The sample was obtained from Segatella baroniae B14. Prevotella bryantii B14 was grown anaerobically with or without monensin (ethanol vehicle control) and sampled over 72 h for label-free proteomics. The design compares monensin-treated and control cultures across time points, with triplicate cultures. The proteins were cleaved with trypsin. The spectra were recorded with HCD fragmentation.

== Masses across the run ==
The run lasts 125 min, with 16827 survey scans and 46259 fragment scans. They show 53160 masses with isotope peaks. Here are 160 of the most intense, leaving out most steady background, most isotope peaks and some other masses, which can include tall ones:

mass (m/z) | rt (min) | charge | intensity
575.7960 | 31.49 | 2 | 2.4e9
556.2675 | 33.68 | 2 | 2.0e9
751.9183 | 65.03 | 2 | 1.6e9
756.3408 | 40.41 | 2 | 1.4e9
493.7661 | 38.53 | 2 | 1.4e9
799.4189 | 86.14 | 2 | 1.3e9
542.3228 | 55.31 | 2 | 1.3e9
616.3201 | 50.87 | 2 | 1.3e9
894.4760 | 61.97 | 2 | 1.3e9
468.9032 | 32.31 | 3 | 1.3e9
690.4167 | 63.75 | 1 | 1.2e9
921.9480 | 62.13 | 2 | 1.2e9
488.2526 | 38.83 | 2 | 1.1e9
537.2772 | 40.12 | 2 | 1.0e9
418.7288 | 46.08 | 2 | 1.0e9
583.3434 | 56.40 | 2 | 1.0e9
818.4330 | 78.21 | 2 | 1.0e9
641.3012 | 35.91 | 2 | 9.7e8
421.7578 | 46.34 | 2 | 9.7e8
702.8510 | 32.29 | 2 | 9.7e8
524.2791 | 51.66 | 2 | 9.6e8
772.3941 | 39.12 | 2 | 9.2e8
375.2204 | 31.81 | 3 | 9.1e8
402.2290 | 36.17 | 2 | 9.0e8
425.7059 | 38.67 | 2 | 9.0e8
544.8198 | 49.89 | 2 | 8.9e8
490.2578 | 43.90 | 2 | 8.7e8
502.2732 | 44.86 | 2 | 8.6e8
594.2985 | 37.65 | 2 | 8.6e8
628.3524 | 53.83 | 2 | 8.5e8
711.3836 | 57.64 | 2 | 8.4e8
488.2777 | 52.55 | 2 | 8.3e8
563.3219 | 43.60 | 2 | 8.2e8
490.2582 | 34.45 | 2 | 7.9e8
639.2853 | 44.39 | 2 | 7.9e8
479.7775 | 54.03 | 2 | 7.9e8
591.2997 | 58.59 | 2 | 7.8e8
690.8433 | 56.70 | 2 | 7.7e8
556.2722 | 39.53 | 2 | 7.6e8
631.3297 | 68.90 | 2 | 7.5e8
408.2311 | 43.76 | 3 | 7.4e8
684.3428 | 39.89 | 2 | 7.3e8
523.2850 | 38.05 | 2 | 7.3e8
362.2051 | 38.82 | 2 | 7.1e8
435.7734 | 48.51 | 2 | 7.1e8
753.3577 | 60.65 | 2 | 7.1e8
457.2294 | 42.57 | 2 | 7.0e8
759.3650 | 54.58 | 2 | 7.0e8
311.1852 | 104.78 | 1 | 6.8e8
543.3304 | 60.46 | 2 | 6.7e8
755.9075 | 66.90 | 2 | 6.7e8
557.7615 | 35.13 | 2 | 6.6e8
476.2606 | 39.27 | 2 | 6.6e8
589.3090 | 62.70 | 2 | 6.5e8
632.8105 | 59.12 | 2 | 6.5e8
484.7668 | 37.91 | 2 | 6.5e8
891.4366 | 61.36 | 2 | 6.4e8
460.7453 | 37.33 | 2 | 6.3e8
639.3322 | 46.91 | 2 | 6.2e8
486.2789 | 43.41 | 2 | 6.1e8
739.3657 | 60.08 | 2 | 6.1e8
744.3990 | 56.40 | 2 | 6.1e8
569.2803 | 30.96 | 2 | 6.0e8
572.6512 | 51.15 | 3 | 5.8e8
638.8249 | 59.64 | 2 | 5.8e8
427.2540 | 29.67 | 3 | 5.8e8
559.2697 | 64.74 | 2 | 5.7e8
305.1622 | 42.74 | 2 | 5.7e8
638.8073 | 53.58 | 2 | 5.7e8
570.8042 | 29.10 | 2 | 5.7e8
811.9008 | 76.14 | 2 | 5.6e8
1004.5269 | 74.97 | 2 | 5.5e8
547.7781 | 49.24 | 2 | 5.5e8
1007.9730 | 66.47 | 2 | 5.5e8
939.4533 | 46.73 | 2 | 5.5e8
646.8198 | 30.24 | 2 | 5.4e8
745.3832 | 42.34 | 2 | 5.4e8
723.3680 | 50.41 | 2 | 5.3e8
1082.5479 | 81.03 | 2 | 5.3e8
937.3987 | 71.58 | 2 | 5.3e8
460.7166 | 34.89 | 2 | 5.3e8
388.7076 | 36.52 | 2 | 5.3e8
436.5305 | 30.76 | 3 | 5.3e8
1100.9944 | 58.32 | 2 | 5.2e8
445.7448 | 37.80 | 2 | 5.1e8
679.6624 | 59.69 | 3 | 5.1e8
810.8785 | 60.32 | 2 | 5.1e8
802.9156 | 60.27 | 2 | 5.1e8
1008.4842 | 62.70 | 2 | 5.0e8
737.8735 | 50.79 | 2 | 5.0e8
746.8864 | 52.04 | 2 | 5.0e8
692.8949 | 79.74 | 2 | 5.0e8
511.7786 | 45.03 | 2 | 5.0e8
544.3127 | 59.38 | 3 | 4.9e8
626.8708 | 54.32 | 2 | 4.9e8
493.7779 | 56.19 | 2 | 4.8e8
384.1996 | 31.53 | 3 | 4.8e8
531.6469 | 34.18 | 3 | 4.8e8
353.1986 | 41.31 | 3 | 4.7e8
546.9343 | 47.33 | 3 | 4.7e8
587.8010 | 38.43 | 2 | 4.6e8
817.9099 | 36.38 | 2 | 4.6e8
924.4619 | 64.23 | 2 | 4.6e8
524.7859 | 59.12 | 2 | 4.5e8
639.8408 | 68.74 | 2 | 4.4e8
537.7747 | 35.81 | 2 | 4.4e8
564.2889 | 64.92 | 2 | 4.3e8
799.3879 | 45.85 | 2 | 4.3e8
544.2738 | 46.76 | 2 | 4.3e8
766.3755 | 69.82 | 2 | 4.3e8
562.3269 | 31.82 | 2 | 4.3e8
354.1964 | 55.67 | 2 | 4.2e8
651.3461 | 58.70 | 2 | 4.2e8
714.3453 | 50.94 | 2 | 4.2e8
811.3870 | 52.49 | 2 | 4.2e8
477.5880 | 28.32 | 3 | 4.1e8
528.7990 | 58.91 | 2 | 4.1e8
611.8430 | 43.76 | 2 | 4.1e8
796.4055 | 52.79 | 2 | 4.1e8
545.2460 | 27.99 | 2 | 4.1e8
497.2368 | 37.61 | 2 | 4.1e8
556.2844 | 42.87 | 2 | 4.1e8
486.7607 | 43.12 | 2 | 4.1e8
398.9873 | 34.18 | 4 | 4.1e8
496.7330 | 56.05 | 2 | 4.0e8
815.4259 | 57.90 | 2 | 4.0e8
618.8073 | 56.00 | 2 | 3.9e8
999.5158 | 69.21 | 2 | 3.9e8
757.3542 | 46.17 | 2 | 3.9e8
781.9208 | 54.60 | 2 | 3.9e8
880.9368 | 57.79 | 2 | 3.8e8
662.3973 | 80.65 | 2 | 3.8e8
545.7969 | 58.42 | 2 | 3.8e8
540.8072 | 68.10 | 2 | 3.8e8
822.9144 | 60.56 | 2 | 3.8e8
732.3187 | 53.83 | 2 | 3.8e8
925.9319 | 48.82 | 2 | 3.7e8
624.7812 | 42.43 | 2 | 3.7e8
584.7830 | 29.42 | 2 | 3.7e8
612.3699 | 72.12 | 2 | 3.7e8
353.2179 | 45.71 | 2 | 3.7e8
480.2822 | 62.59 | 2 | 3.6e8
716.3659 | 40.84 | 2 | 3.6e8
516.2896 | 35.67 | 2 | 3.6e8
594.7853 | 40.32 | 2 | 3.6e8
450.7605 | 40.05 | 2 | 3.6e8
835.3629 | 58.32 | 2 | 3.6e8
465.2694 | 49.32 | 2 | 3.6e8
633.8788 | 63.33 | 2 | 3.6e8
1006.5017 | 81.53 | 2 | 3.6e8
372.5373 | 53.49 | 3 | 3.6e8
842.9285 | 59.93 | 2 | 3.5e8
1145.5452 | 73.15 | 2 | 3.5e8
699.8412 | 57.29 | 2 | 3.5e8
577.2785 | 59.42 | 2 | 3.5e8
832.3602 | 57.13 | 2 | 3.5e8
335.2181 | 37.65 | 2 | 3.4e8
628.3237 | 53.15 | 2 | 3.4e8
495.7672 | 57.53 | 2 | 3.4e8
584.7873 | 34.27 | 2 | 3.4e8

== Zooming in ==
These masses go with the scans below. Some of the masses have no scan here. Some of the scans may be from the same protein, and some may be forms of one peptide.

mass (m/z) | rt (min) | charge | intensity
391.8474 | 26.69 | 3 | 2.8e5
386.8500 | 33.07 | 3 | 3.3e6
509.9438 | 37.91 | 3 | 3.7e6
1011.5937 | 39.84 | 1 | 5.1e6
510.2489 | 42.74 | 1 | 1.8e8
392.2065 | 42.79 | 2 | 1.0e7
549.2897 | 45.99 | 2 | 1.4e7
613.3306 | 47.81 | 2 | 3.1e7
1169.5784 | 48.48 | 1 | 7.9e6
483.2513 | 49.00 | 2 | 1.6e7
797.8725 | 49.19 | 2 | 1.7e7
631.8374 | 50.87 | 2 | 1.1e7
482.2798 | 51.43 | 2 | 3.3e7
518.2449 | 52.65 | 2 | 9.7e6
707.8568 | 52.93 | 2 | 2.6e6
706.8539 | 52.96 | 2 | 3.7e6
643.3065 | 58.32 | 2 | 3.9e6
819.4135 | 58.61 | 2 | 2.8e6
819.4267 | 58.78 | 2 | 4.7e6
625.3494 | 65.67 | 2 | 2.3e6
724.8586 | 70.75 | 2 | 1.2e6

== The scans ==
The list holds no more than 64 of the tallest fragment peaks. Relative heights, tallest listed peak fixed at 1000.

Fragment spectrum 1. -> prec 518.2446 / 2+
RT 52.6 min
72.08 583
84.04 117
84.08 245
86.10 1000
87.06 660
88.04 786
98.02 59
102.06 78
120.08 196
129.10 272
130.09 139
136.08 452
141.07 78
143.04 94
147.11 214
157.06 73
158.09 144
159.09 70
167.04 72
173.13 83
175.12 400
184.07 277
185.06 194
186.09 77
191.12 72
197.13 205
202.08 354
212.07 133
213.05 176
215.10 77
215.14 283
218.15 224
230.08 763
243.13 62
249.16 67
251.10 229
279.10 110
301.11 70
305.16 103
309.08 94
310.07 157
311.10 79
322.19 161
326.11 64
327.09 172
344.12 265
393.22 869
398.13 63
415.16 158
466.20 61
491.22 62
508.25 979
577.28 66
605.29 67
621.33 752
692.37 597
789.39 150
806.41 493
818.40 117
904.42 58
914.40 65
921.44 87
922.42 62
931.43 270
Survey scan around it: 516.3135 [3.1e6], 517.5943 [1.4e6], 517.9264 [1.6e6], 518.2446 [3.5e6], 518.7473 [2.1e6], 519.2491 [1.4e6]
Call: NDNALDAFR (very strong)
Peak annotations: {"Imm-L/I": 86.10, "a1": 87.06, "Imm-D": 88.04, "Imm-F": 120.08, "y1-NH3": 158.09, "y1": 175.12, "int NA": 186.09, "a2": 202.08, "b2-H2O": 212.07, "b2-NH3": 213.05, "b2": 230.08, "int DNA": 301.11, "y2-NH3": 305.16, "y2": 322.19, "b3-H2O": 326.11, "b3-NH3": 327.09, "b3": 344.12, "y3": 393.22, "b4-NH3": 398.13, "b4": 415.16, "y4-NH3": 491.22, "y4": 508.25, "y5": 621.33, "y6": 692.37, "y7-NH3": 789.39, "y7": 806.41, "y8-NH3": 904.42, "y8": 921.44}

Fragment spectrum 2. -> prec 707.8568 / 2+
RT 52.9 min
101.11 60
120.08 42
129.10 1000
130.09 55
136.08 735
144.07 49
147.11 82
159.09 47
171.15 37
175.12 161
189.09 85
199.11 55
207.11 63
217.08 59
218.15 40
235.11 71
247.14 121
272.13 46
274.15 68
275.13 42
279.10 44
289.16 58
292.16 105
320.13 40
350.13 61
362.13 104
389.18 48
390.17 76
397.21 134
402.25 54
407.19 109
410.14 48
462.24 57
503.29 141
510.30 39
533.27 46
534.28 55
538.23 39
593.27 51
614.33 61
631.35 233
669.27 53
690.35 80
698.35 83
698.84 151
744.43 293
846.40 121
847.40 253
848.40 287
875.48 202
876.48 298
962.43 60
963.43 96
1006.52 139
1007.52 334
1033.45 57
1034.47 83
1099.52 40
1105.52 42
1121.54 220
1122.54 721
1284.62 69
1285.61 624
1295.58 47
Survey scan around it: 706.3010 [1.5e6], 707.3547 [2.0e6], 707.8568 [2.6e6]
Call: KYDMMIQTINR isolated at M+2 (very strong)
Peak annotations: {"a1": 101.11, "Imm-Y": 136.08, "y1": 175.12, "y2-NH3": 272.13, "b2-H2O": 274.15, "b2-NH3": 275.13, "y2": 289.16, "b2": 292.16, "b3-H2O": 389.18, "b3-NH3": 390.17, "y3": 402.25, "b3": 407.19, "int YDM": 410.14, "y4": 503.29, "b4": 538.23, "y5-NH3": 614.33, "y5": 631.35, "b5": 669.27, "y6": 744.43, "y7": 875.48, "y7 isotope": 876.48, "y8": 1006.52, "y8 isotope": 1007.52, "y9": 1121.54, "y9 isotope": 1122.54, "y10": 1284.62}

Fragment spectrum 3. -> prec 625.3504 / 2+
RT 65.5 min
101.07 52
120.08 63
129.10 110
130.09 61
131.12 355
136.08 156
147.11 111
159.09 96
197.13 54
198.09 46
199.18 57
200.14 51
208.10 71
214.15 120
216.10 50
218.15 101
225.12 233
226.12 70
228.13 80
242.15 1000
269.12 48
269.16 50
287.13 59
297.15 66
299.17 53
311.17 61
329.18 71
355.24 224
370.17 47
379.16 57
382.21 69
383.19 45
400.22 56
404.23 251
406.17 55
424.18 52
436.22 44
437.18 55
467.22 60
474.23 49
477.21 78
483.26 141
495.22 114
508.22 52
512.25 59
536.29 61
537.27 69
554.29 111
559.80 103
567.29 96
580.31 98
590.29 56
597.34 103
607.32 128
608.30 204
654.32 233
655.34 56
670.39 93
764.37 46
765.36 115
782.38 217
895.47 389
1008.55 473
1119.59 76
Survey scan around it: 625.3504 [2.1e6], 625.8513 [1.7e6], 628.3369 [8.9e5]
Call: IQIIQSYWAK (very strong)
Peak annotations: {"Imm-Q": 101.07, "y1-H2O": 129.10, "y1-NH3": 130.09, "Imm-Y": 136.08, "y1": 147.11, "Imm-W": 159.09, "int QS-H2O": 198.09, "y2-H2O": 200.14, "a2": 214.15, "int QS": 216.10, "y2": 218.15, "b2-NH3": 225.12, "b2": 242.15, "int IQS-H2O": 311.17, "int IQS": 329.18, "b3": 355.24, "int QSY": 379.16, "y3": 404.23, "int SYW": 437.18, "int SYWA": 508.22, "y9-H2O++": 559.80, "y4": 567.29, "y5": 654.32, "y6-H2O": 764.37, "y6-NH3": 765.36, "y6": 782.38, "y7": 895.47, "y8": 1008.55, "y9-NH3": 1119.59}

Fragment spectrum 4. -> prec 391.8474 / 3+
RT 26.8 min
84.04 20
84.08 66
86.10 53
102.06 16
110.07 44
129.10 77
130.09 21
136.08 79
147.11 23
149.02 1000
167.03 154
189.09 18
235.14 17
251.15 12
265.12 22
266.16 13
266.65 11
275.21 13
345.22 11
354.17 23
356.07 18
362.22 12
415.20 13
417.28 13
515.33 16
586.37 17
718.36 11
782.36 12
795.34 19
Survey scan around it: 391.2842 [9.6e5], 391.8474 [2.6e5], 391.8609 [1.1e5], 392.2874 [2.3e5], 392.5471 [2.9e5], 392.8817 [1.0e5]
Call: VYEM(ox)MNDKK (weak); or VYEMM(ox)NDKK (very weak)
Positional isomers that this scan does not fully resolve.
Peak annotations for the first candidate: {"Imm-E-H2O": 84.04, "Imm-K-NH3": 84.08, "Imm-E": 102.06, "y1-H2O": 129.10, "y1-NH3": 130.09, "Imm-Y": 136.08, "y1": 147.11, "a2": 235.14, "y2": 275.21, "y6-CH4SO": 718.36, "y6": 782.36}

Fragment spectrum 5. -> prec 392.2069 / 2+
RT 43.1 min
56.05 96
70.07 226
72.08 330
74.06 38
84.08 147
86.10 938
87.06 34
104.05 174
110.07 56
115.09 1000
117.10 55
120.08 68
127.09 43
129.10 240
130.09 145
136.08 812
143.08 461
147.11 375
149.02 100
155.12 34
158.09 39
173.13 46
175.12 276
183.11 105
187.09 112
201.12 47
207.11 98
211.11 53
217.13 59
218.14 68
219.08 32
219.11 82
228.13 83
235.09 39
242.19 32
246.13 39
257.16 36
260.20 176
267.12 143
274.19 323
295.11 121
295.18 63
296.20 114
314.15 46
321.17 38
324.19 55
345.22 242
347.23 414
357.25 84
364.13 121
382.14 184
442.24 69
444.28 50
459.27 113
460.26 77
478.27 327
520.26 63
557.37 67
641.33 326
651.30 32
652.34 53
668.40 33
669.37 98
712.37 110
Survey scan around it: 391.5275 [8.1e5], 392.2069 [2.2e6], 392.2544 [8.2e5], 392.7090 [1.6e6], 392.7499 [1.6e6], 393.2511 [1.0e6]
Call: AAYMSLK (very strong)
Peak annotations: {"Imm-K-NH3": 84.08, "Imm-L/I": 86.10, "Imm-M": 104.05, "a2": 115.09, "y1-H2O": 129.10, "y1-NH3": 130.09, "Imm-Y": 136.08, "b2": 143.08, "y1": 147.11, "int SL-CO": 173.13, "int SL-H2O": 183.11, "int SL": 201.12, "int MS": 219.08, "y2-H2O": 242.19, "y2": 260.20, "int YM-CO": 267.12, "int YM": 295.11, "y5++": 321.17, "y3": 347.23, "int YMS-H2O": 364.13, "int YMS": 382.14, "y4-H2O": 460.26, "y4": 478.27, "y5": 641.33, "y6": 712.37}

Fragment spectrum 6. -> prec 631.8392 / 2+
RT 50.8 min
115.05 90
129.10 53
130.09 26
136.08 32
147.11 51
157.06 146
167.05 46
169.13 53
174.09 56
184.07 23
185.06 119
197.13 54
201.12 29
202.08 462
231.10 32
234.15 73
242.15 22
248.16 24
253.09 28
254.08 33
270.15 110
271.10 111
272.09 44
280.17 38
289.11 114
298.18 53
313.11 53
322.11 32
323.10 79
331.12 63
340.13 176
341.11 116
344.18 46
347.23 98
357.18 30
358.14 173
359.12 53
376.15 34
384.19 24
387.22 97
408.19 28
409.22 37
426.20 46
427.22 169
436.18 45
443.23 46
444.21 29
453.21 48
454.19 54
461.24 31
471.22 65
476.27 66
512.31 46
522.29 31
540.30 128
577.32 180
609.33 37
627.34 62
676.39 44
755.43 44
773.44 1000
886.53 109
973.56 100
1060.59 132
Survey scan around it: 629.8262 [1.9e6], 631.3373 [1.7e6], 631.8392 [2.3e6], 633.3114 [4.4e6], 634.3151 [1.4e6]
Call: SNSSLPVTELSK isolated at M+1 (very strong)
Peak annotations: {"y1-H2O": 129.10, "y1-NH3": 130.09, "y1": 147.11, "int PV-CO": 169.13, "a2": 174.09, "b2-H2O": 184.07, "b2-NH3": 185.06, "int PV": 197.13, "int SL": 201.12, "b2": 202.08, "int TE": 231.10, "y2": 234.15, "b3-H2O": 271.10, "b3-NH3": 272.09, "int SLP-H2O": 280.17, "b3": 289.11, "int SLP": 298.18, "int TEL": 344.18, "y3": 347.23, "b4-H2O": 358.14, "b4-NH3": 359.12, "b4": 376.15, "y7++": 387.22, "int PVTE": 427.22, "b5-H2O": 471.22, "y4": 476.27, "int PVTEL": 540.30, "y5": 577.32, "int PVTELS": 627.34, "y6": 676.39, "y7-H2O": 755.43, "y7": 773.44, "y8": 886.53, "y9": 973.56, "y10": 1060.59}

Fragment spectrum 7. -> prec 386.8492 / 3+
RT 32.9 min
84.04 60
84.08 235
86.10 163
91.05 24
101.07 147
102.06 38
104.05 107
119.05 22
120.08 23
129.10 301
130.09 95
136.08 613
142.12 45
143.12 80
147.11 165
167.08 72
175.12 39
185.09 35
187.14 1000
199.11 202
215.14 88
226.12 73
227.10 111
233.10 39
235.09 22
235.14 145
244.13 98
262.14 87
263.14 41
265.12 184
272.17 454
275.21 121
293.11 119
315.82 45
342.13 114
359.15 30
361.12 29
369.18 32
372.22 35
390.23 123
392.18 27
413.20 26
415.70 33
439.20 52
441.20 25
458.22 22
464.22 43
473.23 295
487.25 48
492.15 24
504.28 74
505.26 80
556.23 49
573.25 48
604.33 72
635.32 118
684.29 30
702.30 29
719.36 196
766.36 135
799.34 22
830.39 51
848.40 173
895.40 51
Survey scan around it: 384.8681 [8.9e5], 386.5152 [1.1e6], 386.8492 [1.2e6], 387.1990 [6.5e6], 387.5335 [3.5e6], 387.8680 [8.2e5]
Call: VYEMMNDKK isolated at M+1 (very strong)
Peak annotations: {"Imm-E-H2O": 84.04, "Imm-K-NH3": 84.08, "Imm-E": 102.06, "Imm-M": 104.05, "y1-H2O": 129.10, "y1-NH3": 130.09, "Imm-Y": 136.08, "y1": 147.11, "a2": 235.14, "y4-NH3++": 244.13, "b2": 263.14, "y2": 275.21, "int MND": 361.12, "y3-H2O": 372.22, "y3": 390.23, "b3": 392.18, "y7-H2O++": 439.20, "y4-NH3": 487.25, "int MMND": 492.15, "y4": 504.28, "y5": 635.32, "y6": 766.36, "y7": 895.40}

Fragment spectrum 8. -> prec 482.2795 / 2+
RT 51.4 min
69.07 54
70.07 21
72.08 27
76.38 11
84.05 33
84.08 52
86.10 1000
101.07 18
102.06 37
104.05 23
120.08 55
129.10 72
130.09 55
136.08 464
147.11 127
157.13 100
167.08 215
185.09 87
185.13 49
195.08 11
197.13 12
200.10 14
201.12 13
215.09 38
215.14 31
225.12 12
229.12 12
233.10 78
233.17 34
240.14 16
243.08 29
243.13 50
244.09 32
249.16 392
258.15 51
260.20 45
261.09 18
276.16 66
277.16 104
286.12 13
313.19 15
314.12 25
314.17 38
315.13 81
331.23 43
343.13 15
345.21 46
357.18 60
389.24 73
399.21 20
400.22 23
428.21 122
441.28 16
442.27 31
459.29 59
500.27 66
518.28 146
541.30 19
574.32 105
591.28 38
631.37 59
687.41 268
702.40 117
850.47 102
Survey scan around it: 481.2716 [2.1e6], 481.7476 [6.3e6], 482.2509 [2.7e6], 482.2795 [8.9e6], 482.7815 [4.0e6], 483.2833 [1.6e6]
Call: IYIDQAIK (very strong)
Peak annotations: {"Imm-Q-NH3": 84.05, "Imm-K-NH3": 84.08, "Imm-L/I": 86.10, "Imm-Q": 101.07, "y1-H2O": 129.10, "y1-NH3": 130.09, "Imm-Y": 136.08, "y1": 147.11, "int AI-CO": 157.13, "int AI": 185.13, "int QA": 200.10, "int ID-CO": 201.12, "int ID": 229.12, "int DQ": 244.09, "a2": 249.16, "y2": 260.20, "b2": 277.16, "int QAI": 313.19, "int DQA": 315.13, "y3": 331.23, "int IDQ": 357.18, "int IDQA": 428.21, "y4-H2O": 441.28, "y4-NH3": 442.27, "y4": 459.29, "y5": 574.32, "y6": 687.41, "y7": 850.47}
Likely co-fragmented peptide: EMAIELEK (2+, m/z 481.75): b2 261.09, y2 276.16, y3 389.24, y4 518.28, y5 631.37, y6 702.40

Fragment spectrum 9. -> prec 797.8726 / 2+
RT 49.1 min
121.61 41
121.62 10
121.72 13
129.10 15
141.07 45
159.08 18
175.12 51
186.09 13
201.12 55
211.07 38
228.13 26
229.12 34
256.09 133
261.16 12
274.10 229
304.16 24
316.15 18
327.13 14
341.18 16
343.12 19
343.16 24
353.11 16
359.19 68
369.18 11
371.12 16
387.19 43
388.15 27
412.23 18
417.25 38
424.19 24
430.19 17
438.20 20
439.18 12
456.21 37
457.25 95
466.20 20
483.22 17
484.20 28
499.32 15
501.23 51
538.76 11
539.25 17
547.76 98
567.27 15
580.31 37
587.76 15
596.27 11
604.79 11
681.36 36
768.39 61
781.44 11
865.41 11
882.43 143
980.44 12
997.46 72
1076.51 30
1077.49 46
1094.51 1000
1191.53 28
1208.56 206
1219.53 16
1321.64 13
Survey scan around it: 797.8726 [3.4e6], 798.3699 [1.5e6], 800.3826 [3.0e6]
Call: ASDLNPDNSTYLER (very strong)
Peak annotations: {"b2-H2O": 141.07, "b2": 159.08, "y1": 175.12, "int DL-CO": 201.12, "int LN": 228.13, "int DL": 229.12, "b3-H2O": 256.09, "b3": 274.10, "y2": 304.16, "int SDL": 316.15, "int NPD": 327.13, "int DLN": 343.16, "a4": 359.19, "b4-H2O": 369.18, "b4": 387.19, "y3": 417.25, "int SDLN": 430.19, "int NSTY": 466.20, "b5-H2O": 483.22, "b5-NH3": 484.20, "b5": 501.23, "y9-H2O++": 538.76, "y9-NH3++": 539.25, "y9++": 547.76, "y4": 580.31, "y10-NH3++": 596.27, "y10++": 604.79, "y5": 681.36, "y6": 768.39, "y7-NH3": 865.41, "y7": 882.43, "y8-NH3": 980.44, "y8": 997.46, "y9-H2O": 1076.51, "y9-NH3": 1077.49, "y9": 1094.51, "y10-NH3": 1191.53, "y10": 1208.56, "y11": 1321.64}

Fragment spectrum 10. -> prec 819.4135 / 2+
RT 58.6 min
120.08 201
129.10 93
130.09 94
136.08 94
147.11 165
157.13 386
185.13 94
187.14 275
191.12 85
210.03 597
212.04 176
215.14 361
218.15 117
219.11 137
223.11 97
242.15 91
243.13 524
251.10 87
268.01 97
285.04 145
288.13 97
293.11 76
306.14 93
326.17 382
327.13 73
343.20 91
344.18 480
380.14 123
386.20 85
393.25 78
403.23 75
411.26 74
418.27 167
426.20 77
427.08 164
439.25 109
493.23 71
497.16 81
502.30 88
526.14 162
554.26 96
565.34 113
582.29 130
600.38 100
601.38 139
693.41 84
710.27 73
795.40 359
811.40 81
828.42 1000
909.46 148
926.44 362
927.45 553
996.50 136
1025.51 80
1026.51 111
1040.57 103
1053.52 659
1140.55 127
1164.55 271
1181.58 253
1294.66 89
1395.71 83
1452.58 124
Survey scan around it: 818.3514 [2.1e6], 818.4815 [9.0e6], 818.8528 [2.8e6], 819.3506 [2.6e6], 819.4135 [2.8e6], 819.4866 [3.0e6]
Call: LETLQGSSEQFSLAK (strong)
Peak annotations: {"Imm-F": 120.08, "y1-H2O": 129.10, "y1-NH3": 130.09, "y1": 147.11, "int LA-CO": 157.13, "int LA": 185.13, "a2": 215.14, "y2": 218.15, "int LQ": 242.15, "b2": 243.13, "b3-H2O": 326.17, "int TLQ": 343.20, "b3": 344.18, "int LQGS": 386.20, "y4": 418.27, "b4-H2O": 439.25, "y5": 565.34, "y11-H2O++": 582.29, "y8": 909.46, "y9": 996.50, "y10": 1053.52, "y11-NH3": 1164.55, "y11": 1181.58, "y12": 1294.66, "y13": 1395.71}

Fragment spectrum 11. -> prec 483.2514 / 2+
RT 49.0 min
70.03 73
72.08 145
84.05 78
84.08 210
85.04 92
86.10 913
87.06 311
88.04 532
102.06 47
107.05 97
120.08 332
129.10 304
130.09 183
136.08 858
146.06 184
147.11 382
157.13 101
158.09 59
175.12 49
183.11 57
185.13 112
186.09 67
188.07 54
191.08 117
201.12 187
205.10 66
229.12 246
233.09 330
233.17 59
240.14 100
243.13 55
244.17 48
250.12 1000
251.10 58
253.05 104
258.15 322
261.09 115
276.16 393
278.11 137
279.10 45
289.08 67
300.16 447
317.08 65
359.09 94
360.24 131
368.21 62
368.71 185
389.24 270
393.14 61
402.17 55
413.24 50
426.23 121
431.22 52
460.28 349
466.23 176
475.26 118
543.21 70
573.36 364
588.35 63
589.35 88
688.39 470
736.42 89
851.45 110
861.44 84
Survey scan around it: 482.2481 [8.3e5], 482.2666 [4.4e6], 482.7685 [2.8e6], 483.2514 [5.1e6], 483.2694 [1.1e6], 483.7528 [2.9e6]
Call: NYDLAIEK (very strong)
Peak annotations: {"Imm-E-H2O": 84.05, "Imm-K-NH3": 84.08, "Imm-L/I": 86.10, "a1": 87.06, "Imm-D": 88.04, "Imm-E": 102.06, "y1-H2O": 129.10, "y1-NH3": 130.09, "Imm-Y": 136.08, "y1": 147.11, "int LA-CO": 157.13, "int LA": 185.13, "int DL-CO": 201.12, "int DL": 229.12, "int IE": 243.13, "a2": 250.12, "y2-H2O": 258.15, "b2-NH3": 261.09, "y2": 276.16, "b2": 278.11, "int DLA": 300.16, "y3": 389.24, "b3": 393.14, "int DLAI": 413.24, "y7++": 426.23, "y4": 460.28, "y5": 573.36, "y6": 688.39, "y7": 851.45}

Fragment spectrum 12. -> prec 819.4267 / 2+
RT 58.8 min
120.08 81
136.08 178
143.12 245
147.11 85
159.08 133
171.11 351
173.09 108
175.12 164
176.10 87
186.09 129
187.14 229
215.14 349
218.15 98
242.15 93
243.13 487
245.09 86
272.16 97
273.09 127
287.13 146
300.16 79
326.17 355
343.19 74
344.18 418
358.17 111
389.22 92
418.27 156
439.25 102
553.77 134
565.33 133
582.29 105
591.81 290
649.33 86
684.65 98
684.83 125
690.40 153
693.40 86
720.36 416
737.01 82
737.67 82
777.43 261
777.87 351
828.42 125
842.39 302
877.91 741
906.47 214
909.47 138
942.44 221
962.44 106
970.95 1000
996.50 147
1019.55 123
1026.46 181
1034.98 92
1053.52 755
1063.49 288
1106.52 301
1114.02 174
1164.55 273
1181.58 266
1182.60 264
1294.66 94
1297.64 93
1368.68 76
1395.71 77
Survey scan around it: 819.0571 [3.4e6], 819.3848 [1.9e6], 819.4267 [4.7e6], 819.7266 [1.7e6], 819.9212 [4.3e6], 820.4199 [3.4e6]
The same precursor as scan 10 and at about the same time. Recurring here: scan 10's y4, y5, y8, y9, y10, y11, y12 and y13.
Call: LETLQGSSEQFSLAK (strong)
Peak annotations: {"Imm-F": 120.08, "y1": 147.11, "a2": 215.14, "y2": 218.15, "b2": 243.13, "int SLA": 272.16, "b3-H2O": 326.17, "b3": 344.18, "y4": 418.27, "b4-H2O": 439.25, "y5": 565.33, "y11-H2O++": 582.29, "y6": 693.40, "y8": 909.47, "y9": 996.50, "y10": 1053.52, "y11-NH3": 1164.55, "y11": 1181.58, "y12": 1294.66, "y13": 1395.71}

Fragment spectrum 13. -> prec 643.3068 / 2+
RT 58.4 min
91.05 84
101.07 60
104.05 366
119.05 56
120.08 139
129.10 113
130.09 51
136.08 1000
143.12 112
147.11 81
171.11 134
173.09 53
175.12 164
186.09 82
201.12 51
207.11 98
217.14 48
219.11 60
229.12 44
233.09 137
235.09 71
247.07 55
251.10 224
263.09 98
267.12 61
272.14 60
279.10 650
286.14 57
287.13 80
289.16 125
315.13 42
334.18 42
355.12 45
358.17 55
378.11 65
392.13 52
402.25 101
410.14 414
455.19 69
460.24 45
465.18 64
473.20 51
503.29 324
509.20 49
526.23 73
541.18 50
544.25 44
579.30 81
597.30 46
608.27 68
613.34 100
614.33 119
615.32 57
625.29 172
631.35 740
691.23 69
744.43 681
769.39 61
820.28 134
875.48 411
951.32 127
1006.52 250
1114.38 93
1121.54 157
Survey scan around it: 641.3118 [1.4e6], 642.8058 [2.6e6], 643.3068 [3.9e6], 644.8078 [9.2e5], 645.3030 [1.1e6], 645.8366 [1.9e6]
Call: YDMMIQTINR isolated at M+1 (very strong)
Peak annotations: {"Imm-Q": 101.07, "Imm-M": 104.05, "Imm-Y": 136.08, "y1": 175.12, "int MM-CO": 235.09, "int DM": 247.07, "a2": 251.10, "int MM": 263.09, "y2-NH3": 272.14, "b2": 279.10, "y2": 289.16, "int DMM": 378.11, "b3-H2O": 392.13, "y3": 402.25, "b3": 410.14, "y4": 503.29, "b4": 541.18, "y5-H2O": 613.34, "y5-NH3": 614.33, "y5": 631.35, "y6": 744.43, "y7": 875.48, "y8": 1006.52, "y9": 1121.54}

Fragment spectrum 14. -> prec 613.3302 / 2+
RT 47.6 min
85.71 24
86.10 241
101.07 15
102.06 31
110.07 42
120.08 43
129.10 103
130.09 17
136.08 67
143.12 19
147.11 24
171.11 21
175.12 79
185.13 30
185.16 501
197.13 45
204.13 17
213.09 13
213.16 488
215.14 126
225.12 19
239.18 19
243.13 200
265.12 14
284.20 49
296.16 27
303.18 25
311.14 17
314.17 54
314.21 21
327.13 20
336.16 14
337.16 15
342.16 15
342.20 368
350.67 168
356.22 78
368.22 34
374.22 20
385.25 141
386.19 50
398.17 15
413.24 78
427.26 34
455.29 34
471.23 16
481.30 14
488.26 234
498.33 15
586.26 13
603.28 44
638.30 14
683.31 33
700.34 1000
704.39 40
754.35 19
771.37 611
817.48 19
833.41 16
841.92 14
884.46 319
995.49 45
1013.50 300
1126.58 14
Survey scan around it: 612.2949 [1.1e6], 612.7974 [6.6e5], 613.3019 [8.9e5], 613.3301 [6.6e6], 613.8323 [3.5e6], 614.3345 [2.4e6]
Call: VLEIAPDNAGAR (very strong)
Peak annotations: {"Imm-L/I": 86.10, "Imm-E": 102.06, "y1": 175.12, "int IA": 185.13, "a2": 185.16, "int PD": 213.09, "b2": 213.16, "int LE-CO": 215.14, "int LE-H2O": 225.12, "int LE": 243.13, "int EIA-H2O": 296.16, "y3": 303.18, "int EIA": 314.17, "a3": 314.21, "int PDN": 327.13, "y7-NH3++": 342.16, "b3": 342.20, "y7++": 350.67, "int LEI": 356.22, "y4": 374.22, "y8++": 386.19, "int APDN": 398.17, "int LEIA": 427.26, "y5-NH3": 471.23, "y5": 488.26, "y6-NH3": 586.26, "y7-NH3": 683.31, "y7": 700.34, "y8-NH3": 754.35, "y8": 771.37, "y9": 884.46, "y10-H2O": 995.49, "y10": 1013.50, "y11": 1126.58}

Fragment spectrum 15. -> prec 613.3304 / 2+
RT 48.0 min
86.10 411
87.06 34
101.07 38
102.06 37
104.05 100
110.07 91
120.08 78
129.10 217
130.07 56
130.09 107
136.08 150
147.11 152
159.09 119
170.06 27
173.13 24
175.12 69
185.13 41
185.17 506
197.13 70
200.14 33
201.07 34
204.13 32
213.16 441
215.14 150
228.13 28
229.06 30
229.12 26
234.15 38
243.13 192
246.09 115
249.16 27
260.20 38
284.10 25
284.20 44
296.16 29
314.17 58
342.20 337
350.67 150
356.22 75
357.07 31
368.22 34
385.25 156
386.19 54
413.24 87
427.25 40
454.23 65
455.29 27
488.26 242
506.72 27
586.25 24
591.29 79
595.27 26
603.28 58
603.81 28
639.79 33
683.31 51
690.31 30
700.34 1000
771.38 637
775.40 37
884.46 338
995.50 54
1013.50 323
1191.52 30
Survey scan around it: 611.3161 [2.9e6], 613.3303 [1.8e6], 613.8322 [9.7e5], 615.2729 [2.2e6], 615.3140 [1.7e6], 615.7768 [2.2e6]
Same precursor as scan 14 and at about the same time. Shared peaks include scan 14's y1, y5, y7, y7++, y8, y8++, y9 and y10.
Call: VLEIAPDNAGAR (very strong)
Peak annotations: {"Imm-L/I": 86.10, "Imm-N": 87.06, "Imm-E": 102.06, "y1": 175.12, "int IA": 185.13, "a2": 185.17, "b2": 213.16, "int LE-CO": 215.14, "int LE": 243.13, "int EIA-H2O": 296.16, "int EIA": 314.17, "b3": 342.20, "y7++": 350.67, "int LEI": 356.22, "y8++": 386.19, "int LEIA": 427.25, "b4": 455.29, "y5": 488.26, "y6-NH3": 586.25, "y6": 603.28, "y7-NH3": 683.31, "y7": 700.34, "y8": 771.38, "y9": 884.46, "y10-H2O": 995.50, "y10": 1013.50}

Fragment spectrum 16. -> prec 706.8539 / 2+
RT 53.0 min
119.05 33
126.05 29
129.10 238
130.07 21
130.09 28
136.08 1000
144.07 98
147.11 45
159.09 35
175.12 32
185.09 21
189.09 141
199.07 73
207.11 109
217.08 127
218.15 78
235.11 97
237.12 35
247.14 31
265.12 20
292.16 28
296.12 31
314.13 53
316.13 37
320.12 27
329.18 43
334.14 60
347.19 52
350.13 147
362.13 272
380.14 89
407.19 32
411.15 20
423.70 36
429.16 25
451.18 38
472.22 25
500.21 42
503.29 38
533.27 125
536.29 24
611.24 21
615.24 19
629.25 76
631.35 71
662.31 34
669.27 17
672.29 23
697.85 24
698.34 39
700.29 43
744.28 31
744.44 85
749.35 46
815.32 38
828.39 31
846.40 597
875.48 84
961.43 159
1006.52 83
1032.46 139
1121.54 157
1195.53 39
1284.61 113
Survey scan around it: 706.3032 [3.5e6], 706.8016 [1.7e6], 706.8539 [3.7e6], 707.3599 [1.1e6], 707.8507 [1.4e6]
Call: KYDMMIQTINR (very strong)
Peak annotations: {"Imm-Y": 136.08, "y1": 175.12, "b2": 292.16, "int TIN": 329.18, "b3": 407.19, "y4": 503.29, "y5": 631.35, "b5": 669.27, "parent-H2O++": 697.85, "parent-NH3++": 698.34, "y6": 744.44, "y7": 875.48, "y8": 1006.52, "y9": 1121.54, "y10": 1284.61}
Likely co-fragmented peptide: DTYADPSEWEAK (2+, m/z 706.30): y1 147.11, b2 217.08, y2 218.15, y3 347.19, b3 380.14, b4 451.18, y4 533.27, y5 662.31, y6 749.35, y7 846.40, y8 961.43, y9 1032.46, y10 1195.53

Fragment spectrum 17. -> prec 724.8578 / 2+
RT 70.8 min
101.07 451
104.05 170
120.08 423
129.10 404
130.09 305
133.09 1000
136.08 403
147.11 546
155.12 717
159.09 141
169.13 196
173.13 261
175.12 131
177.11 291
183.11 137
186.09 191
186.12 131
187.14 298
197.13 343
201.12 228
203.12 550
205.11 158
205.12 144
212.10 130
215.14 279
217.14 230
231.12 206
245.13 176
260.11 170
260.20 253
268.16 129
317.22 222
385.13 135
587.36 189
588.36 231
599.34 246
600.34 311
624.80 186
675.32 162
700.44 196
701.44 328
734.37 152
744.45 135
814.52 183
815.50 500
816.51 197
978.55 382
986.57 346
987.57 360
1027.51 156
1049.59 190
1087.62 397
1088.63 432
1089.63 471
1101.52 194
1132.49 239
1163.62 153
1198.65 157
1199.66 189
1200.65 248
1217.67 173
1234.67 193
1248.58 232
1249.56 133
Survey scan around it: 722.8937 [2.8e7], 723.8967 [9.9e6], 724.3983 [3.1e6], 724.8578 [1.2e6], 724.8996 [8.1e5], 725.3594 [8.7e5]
Call: IMLGNWLM(ox)QNGR (very weak)
Peak annotations: {"Imm-Q": 101.07, "Imm-M": 104.05, "Imm-W": 159.09, "y1": 175.12, "a2": 217.14, "b2": 245.13, "y6": 734.37, "y9-CH4SO": 1027.51}

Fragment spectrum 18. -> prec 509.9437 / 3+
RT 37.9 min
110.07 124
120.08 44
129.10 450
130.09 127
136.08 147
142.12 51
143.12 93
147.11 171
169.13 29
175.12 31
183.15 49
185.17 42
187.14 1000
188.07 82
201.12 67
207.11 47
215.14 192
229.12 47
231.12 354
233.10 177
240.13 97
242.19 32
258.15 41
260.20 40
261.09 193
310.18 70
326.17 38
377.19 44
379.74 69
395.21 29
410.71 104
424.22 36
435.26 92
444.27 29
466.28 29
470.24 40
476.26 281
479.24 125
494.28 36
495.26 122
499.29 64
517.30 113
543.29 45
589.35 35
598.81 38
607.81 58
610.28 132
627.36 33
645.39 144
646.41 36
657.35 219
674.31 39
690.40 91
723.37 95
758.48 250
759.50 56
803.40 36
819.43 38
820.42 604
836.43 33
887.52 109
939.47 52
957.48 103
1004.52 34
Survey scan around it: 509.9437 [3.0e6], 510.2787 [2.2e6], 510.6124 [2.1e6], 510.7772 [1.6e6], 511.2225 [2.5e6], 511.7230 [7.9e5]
Call: TLVEKHPLDANYK (very strong)
Peak annotations: {"Imm-H": 110.07, "y1-H2O": 129.10, "y1-NH3": 130.09, "Imm-Y": 136.08, "y1": 147.11, "a2": 187.14, "int VE-CO": 201.12, "b2": 215.14, "int VE": 229.12, "int EK-H2O": 240.13, "int EK": 258.15, "y2": 310.18, "int PLD": 326.17, "int EKH-H2O": 377.19, "int EKH": 395.21, "y7++": 410.71, "y3": 424.22, "y8-H2O++": 470.24, "y12+++": 476.26, "y8++": 479.24, "y4": 495.26, "y9++": 543.29, "y10-H2O++": 598.81, "y10++": 607.81, "y5": 610.28, "y11++": 657.35, "int PLDANY": 674.31, "b6-H2O": 690.40, "y6": 723.37, "y7-NH3": 803.40, "y7": 820.42, "y8-H2O": 939.47, "y8": 957.48}

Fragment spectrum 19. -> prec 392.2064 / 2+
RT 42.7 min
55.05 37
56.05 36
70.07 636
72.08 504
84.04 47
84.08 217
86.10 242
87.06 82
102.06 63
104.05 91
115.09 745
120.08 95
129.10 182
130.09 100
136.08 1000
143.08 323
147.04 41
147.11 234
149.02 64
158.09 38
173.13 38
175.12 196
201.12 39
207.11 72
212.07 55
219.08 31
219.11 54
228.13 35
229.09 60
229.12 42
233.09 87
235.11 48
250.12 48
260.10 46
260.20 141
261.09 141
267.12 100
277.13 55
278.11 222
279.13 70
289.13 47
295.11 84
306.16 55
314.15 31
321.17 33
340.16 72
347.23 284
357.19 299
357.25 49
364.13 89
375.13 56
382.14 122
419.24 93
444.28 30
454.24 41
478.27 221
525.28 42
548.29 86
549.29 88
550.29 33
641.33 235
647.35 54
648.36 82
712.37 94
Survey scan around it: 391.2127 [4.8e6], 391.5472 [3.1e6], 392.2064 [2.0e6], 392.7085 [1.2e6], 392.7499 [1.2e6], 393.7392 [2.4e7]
Same precursor as scan 5 and at about the same time. Recurring here: scan 5's b2, y1, y2, y3, y4, y5, y5++ and y6.
Call: AAYMSLK (very strong)
Peak annotations: {"Imm-K-NH3": 84.08, "Imm-L/I": 86.10, "Imm-M": 104.05, "a2": 115.09, "y1-H2O": 129.10, "y1-NH3": 130.09, "Imm-Y": 136.08, "b2": 143.08, "y1": 147.11, "int SL-CO": 173.13, "int SL": 201.12, "int AY-CO": 207.11, "int MS": 219.08, "int AY": 235.11, "y2": 260.20, "int YM-CO": 267.12, "int YM": 295.11, "y5++": 321.17, "y3": 347.23, "int YMS-H2O": 364.13, "int YMS": 382.14, "y4": 478.27, "y5": 641.33, "y6": 712.37}
Likely co-fragmented peptide: KNNPAVELMR (3+, m/z 391.21): y1 175.12, y2 306.16, b3 357.19, y3 419.24, b4 454.24, b5 525.28, y4 548.29, y5 647.35

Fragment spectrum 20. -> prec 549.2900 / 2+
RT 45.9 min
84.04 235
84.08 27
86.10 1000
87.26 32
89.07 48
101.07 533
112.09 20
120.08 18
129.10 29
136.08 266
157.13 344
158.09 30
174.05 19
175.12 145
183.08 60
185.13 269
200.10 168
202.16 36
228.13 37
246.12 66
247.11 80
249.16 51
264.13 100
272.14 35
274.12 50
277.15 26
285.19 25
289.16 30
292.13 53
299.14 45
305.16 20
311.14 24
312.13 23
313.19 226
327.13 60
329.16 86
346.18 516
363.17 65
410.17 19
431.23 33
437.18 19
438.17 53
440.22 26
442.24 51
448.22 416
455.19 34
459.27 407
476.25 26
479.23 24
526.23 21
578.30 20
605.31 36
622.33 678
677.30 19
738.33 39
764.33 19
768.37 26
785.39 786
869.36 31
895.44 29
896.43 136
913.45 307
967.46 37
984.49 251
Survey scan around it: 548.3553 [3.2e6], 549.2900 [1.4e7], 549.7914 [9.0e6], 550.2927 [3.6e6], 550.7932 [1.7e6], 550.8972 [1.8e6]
Call: IAQYYIGNR (very strong)
Peak annotations: {"Imm-Q-NH3": 84.04, "Imm-L/I": 86.10, "Imm-Q": 101.07, "Imm-R-NH3": 112.09, "Imm-Y": 136.08, "a2": 157.13, "y1-NH3": 158.09, "y1": 175.12, "b2": 185.13, "int AQ": 200.10, "int YI-CO": 249.16, "int QY-CO": 264.13, "y2-NH3": 272.14, "int YI": 277.15, "a3": 285.19, "y2": 289.16, "int QY": 292.13, "int YY-CO": 299.14, "b3": 313.19, "int YY": 327.13, "y3-NH3": 329.16, "y3": 346.18, "int AQY": 363.17, "int YYI": 440.22, "y4-NH3": 442.24, "int QYY": 455.19, "y4": 459.27, "b4": 476.25, "int AQYY": 526.23, "y5-NH3": 605.31, "y5": 622.33, "y6-NH3": 768.37, "y6": 785.39, "y7-NH3": 896.43, "y7": 913.45, "y8-NH3": 967.46, "y8": 984.49}
Likely co-fragmented peptide: AGVMC(cam)VGMGSK (2+, m/z 548.75): b3 228.13, y5 479.23, y6 578.30, y7 738.33, y8 869.36

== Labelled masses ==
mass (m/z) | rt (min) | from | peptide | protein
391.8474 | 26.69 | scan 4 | VYEM(ox)MNDKK (only a guess) | Putative tetratricopeptide repeat domain protein (D8DU85), if the peptide is right
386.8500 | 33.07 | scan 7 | VYEMMNDKK isolated at M+1 | Putative tetratricopeptide repeat domain protein (D8DU85)
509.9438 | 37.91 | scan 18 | TLVEKHPLDANYK | Putative tetratricopeptide repeat domain protein (D8DU85)
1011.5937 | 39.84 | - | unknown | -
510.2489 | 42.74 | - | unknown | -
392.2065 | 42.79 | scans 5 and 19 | AAYMSLK | Putative tetratricopeptide repeat domain protein (D8DU85)
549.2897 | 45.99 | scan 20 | IAQYYIGNR | Putative tetratricopeptide repeat domain protein (D8DU85)
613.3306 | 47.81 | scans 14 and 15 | VLEIAPDNAGAR | Putative tetratricopeptide repeat domain protein (D8DU85)
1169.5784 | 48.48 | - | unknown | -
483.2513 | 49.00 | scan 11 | NYDLAIEK | Putative tetratricopeptide repeat domain protein (D8DU85)
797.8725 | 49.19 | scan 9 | ASDLNPDNSTYLER | Putative tetratricopeptide repeat domain protein (D8DU85)
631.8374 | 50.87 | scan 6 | SNSSLPVTELSK isolated at M+1 | Putative tetratricopeptide repeat domain protein (D8DU85)
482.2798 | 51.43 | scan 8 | IYIDQAIK | Putative tetratricopeptide repeat domain protein (D8DU85)
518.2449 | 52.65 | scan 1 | NDNALDAFR | Putative tetratricopeptide repeat domain protein (D8DU85)
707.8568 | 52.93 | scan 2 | KYDMMIQTINR isolated at M+2 | Putative tetratricopeptide repeat domain protein (D8DU85)
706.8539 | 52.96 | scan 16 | KYDMMIQTINR | Putative tetratricopeptide repeat domain protein (D8DU85)
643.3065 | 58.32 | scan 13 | YDMMIQTINR isolated at M+1 | Putative tetratricopeptide repeat domain protein (D8DU85)
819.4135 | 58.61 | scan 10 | LETLQGSSEQFSLAK | Putative tetratricopeptide repeat domain protein (D8DU85)
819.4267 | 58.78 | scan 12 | LETLQGSSEQFSLAK | Putative tetratricopeptide repeat domain protein (D8DU85)
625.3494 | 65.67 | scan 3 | IQIIQSYWAK | Putative tetratricopeptide repeat domain protein (D8DU85)
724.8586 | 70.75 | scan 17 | IMLGNWLM(ox)QNGR (only a guess) | Putative tetratricopeptide repeat domain protein (D8DU85), if the peptide is right

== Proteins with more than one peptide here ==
- Scans 1, 2, 3, 5, 6, 7, 8, 9, 10, 11, 12, 13, 14, 15, 16, 18, 19 and 20: 14 peptides of Putative tetratricopeptide repeat domain protein (PBR_2360, D8DU85, Segatella baroniae). These scans cover residues 32-43, 109-139, 166-191, 194-202, 210-222, 333-339, 353-374, 411-419 and 525-532 of its 589 residues. Scans 4 and 17 may belong here too.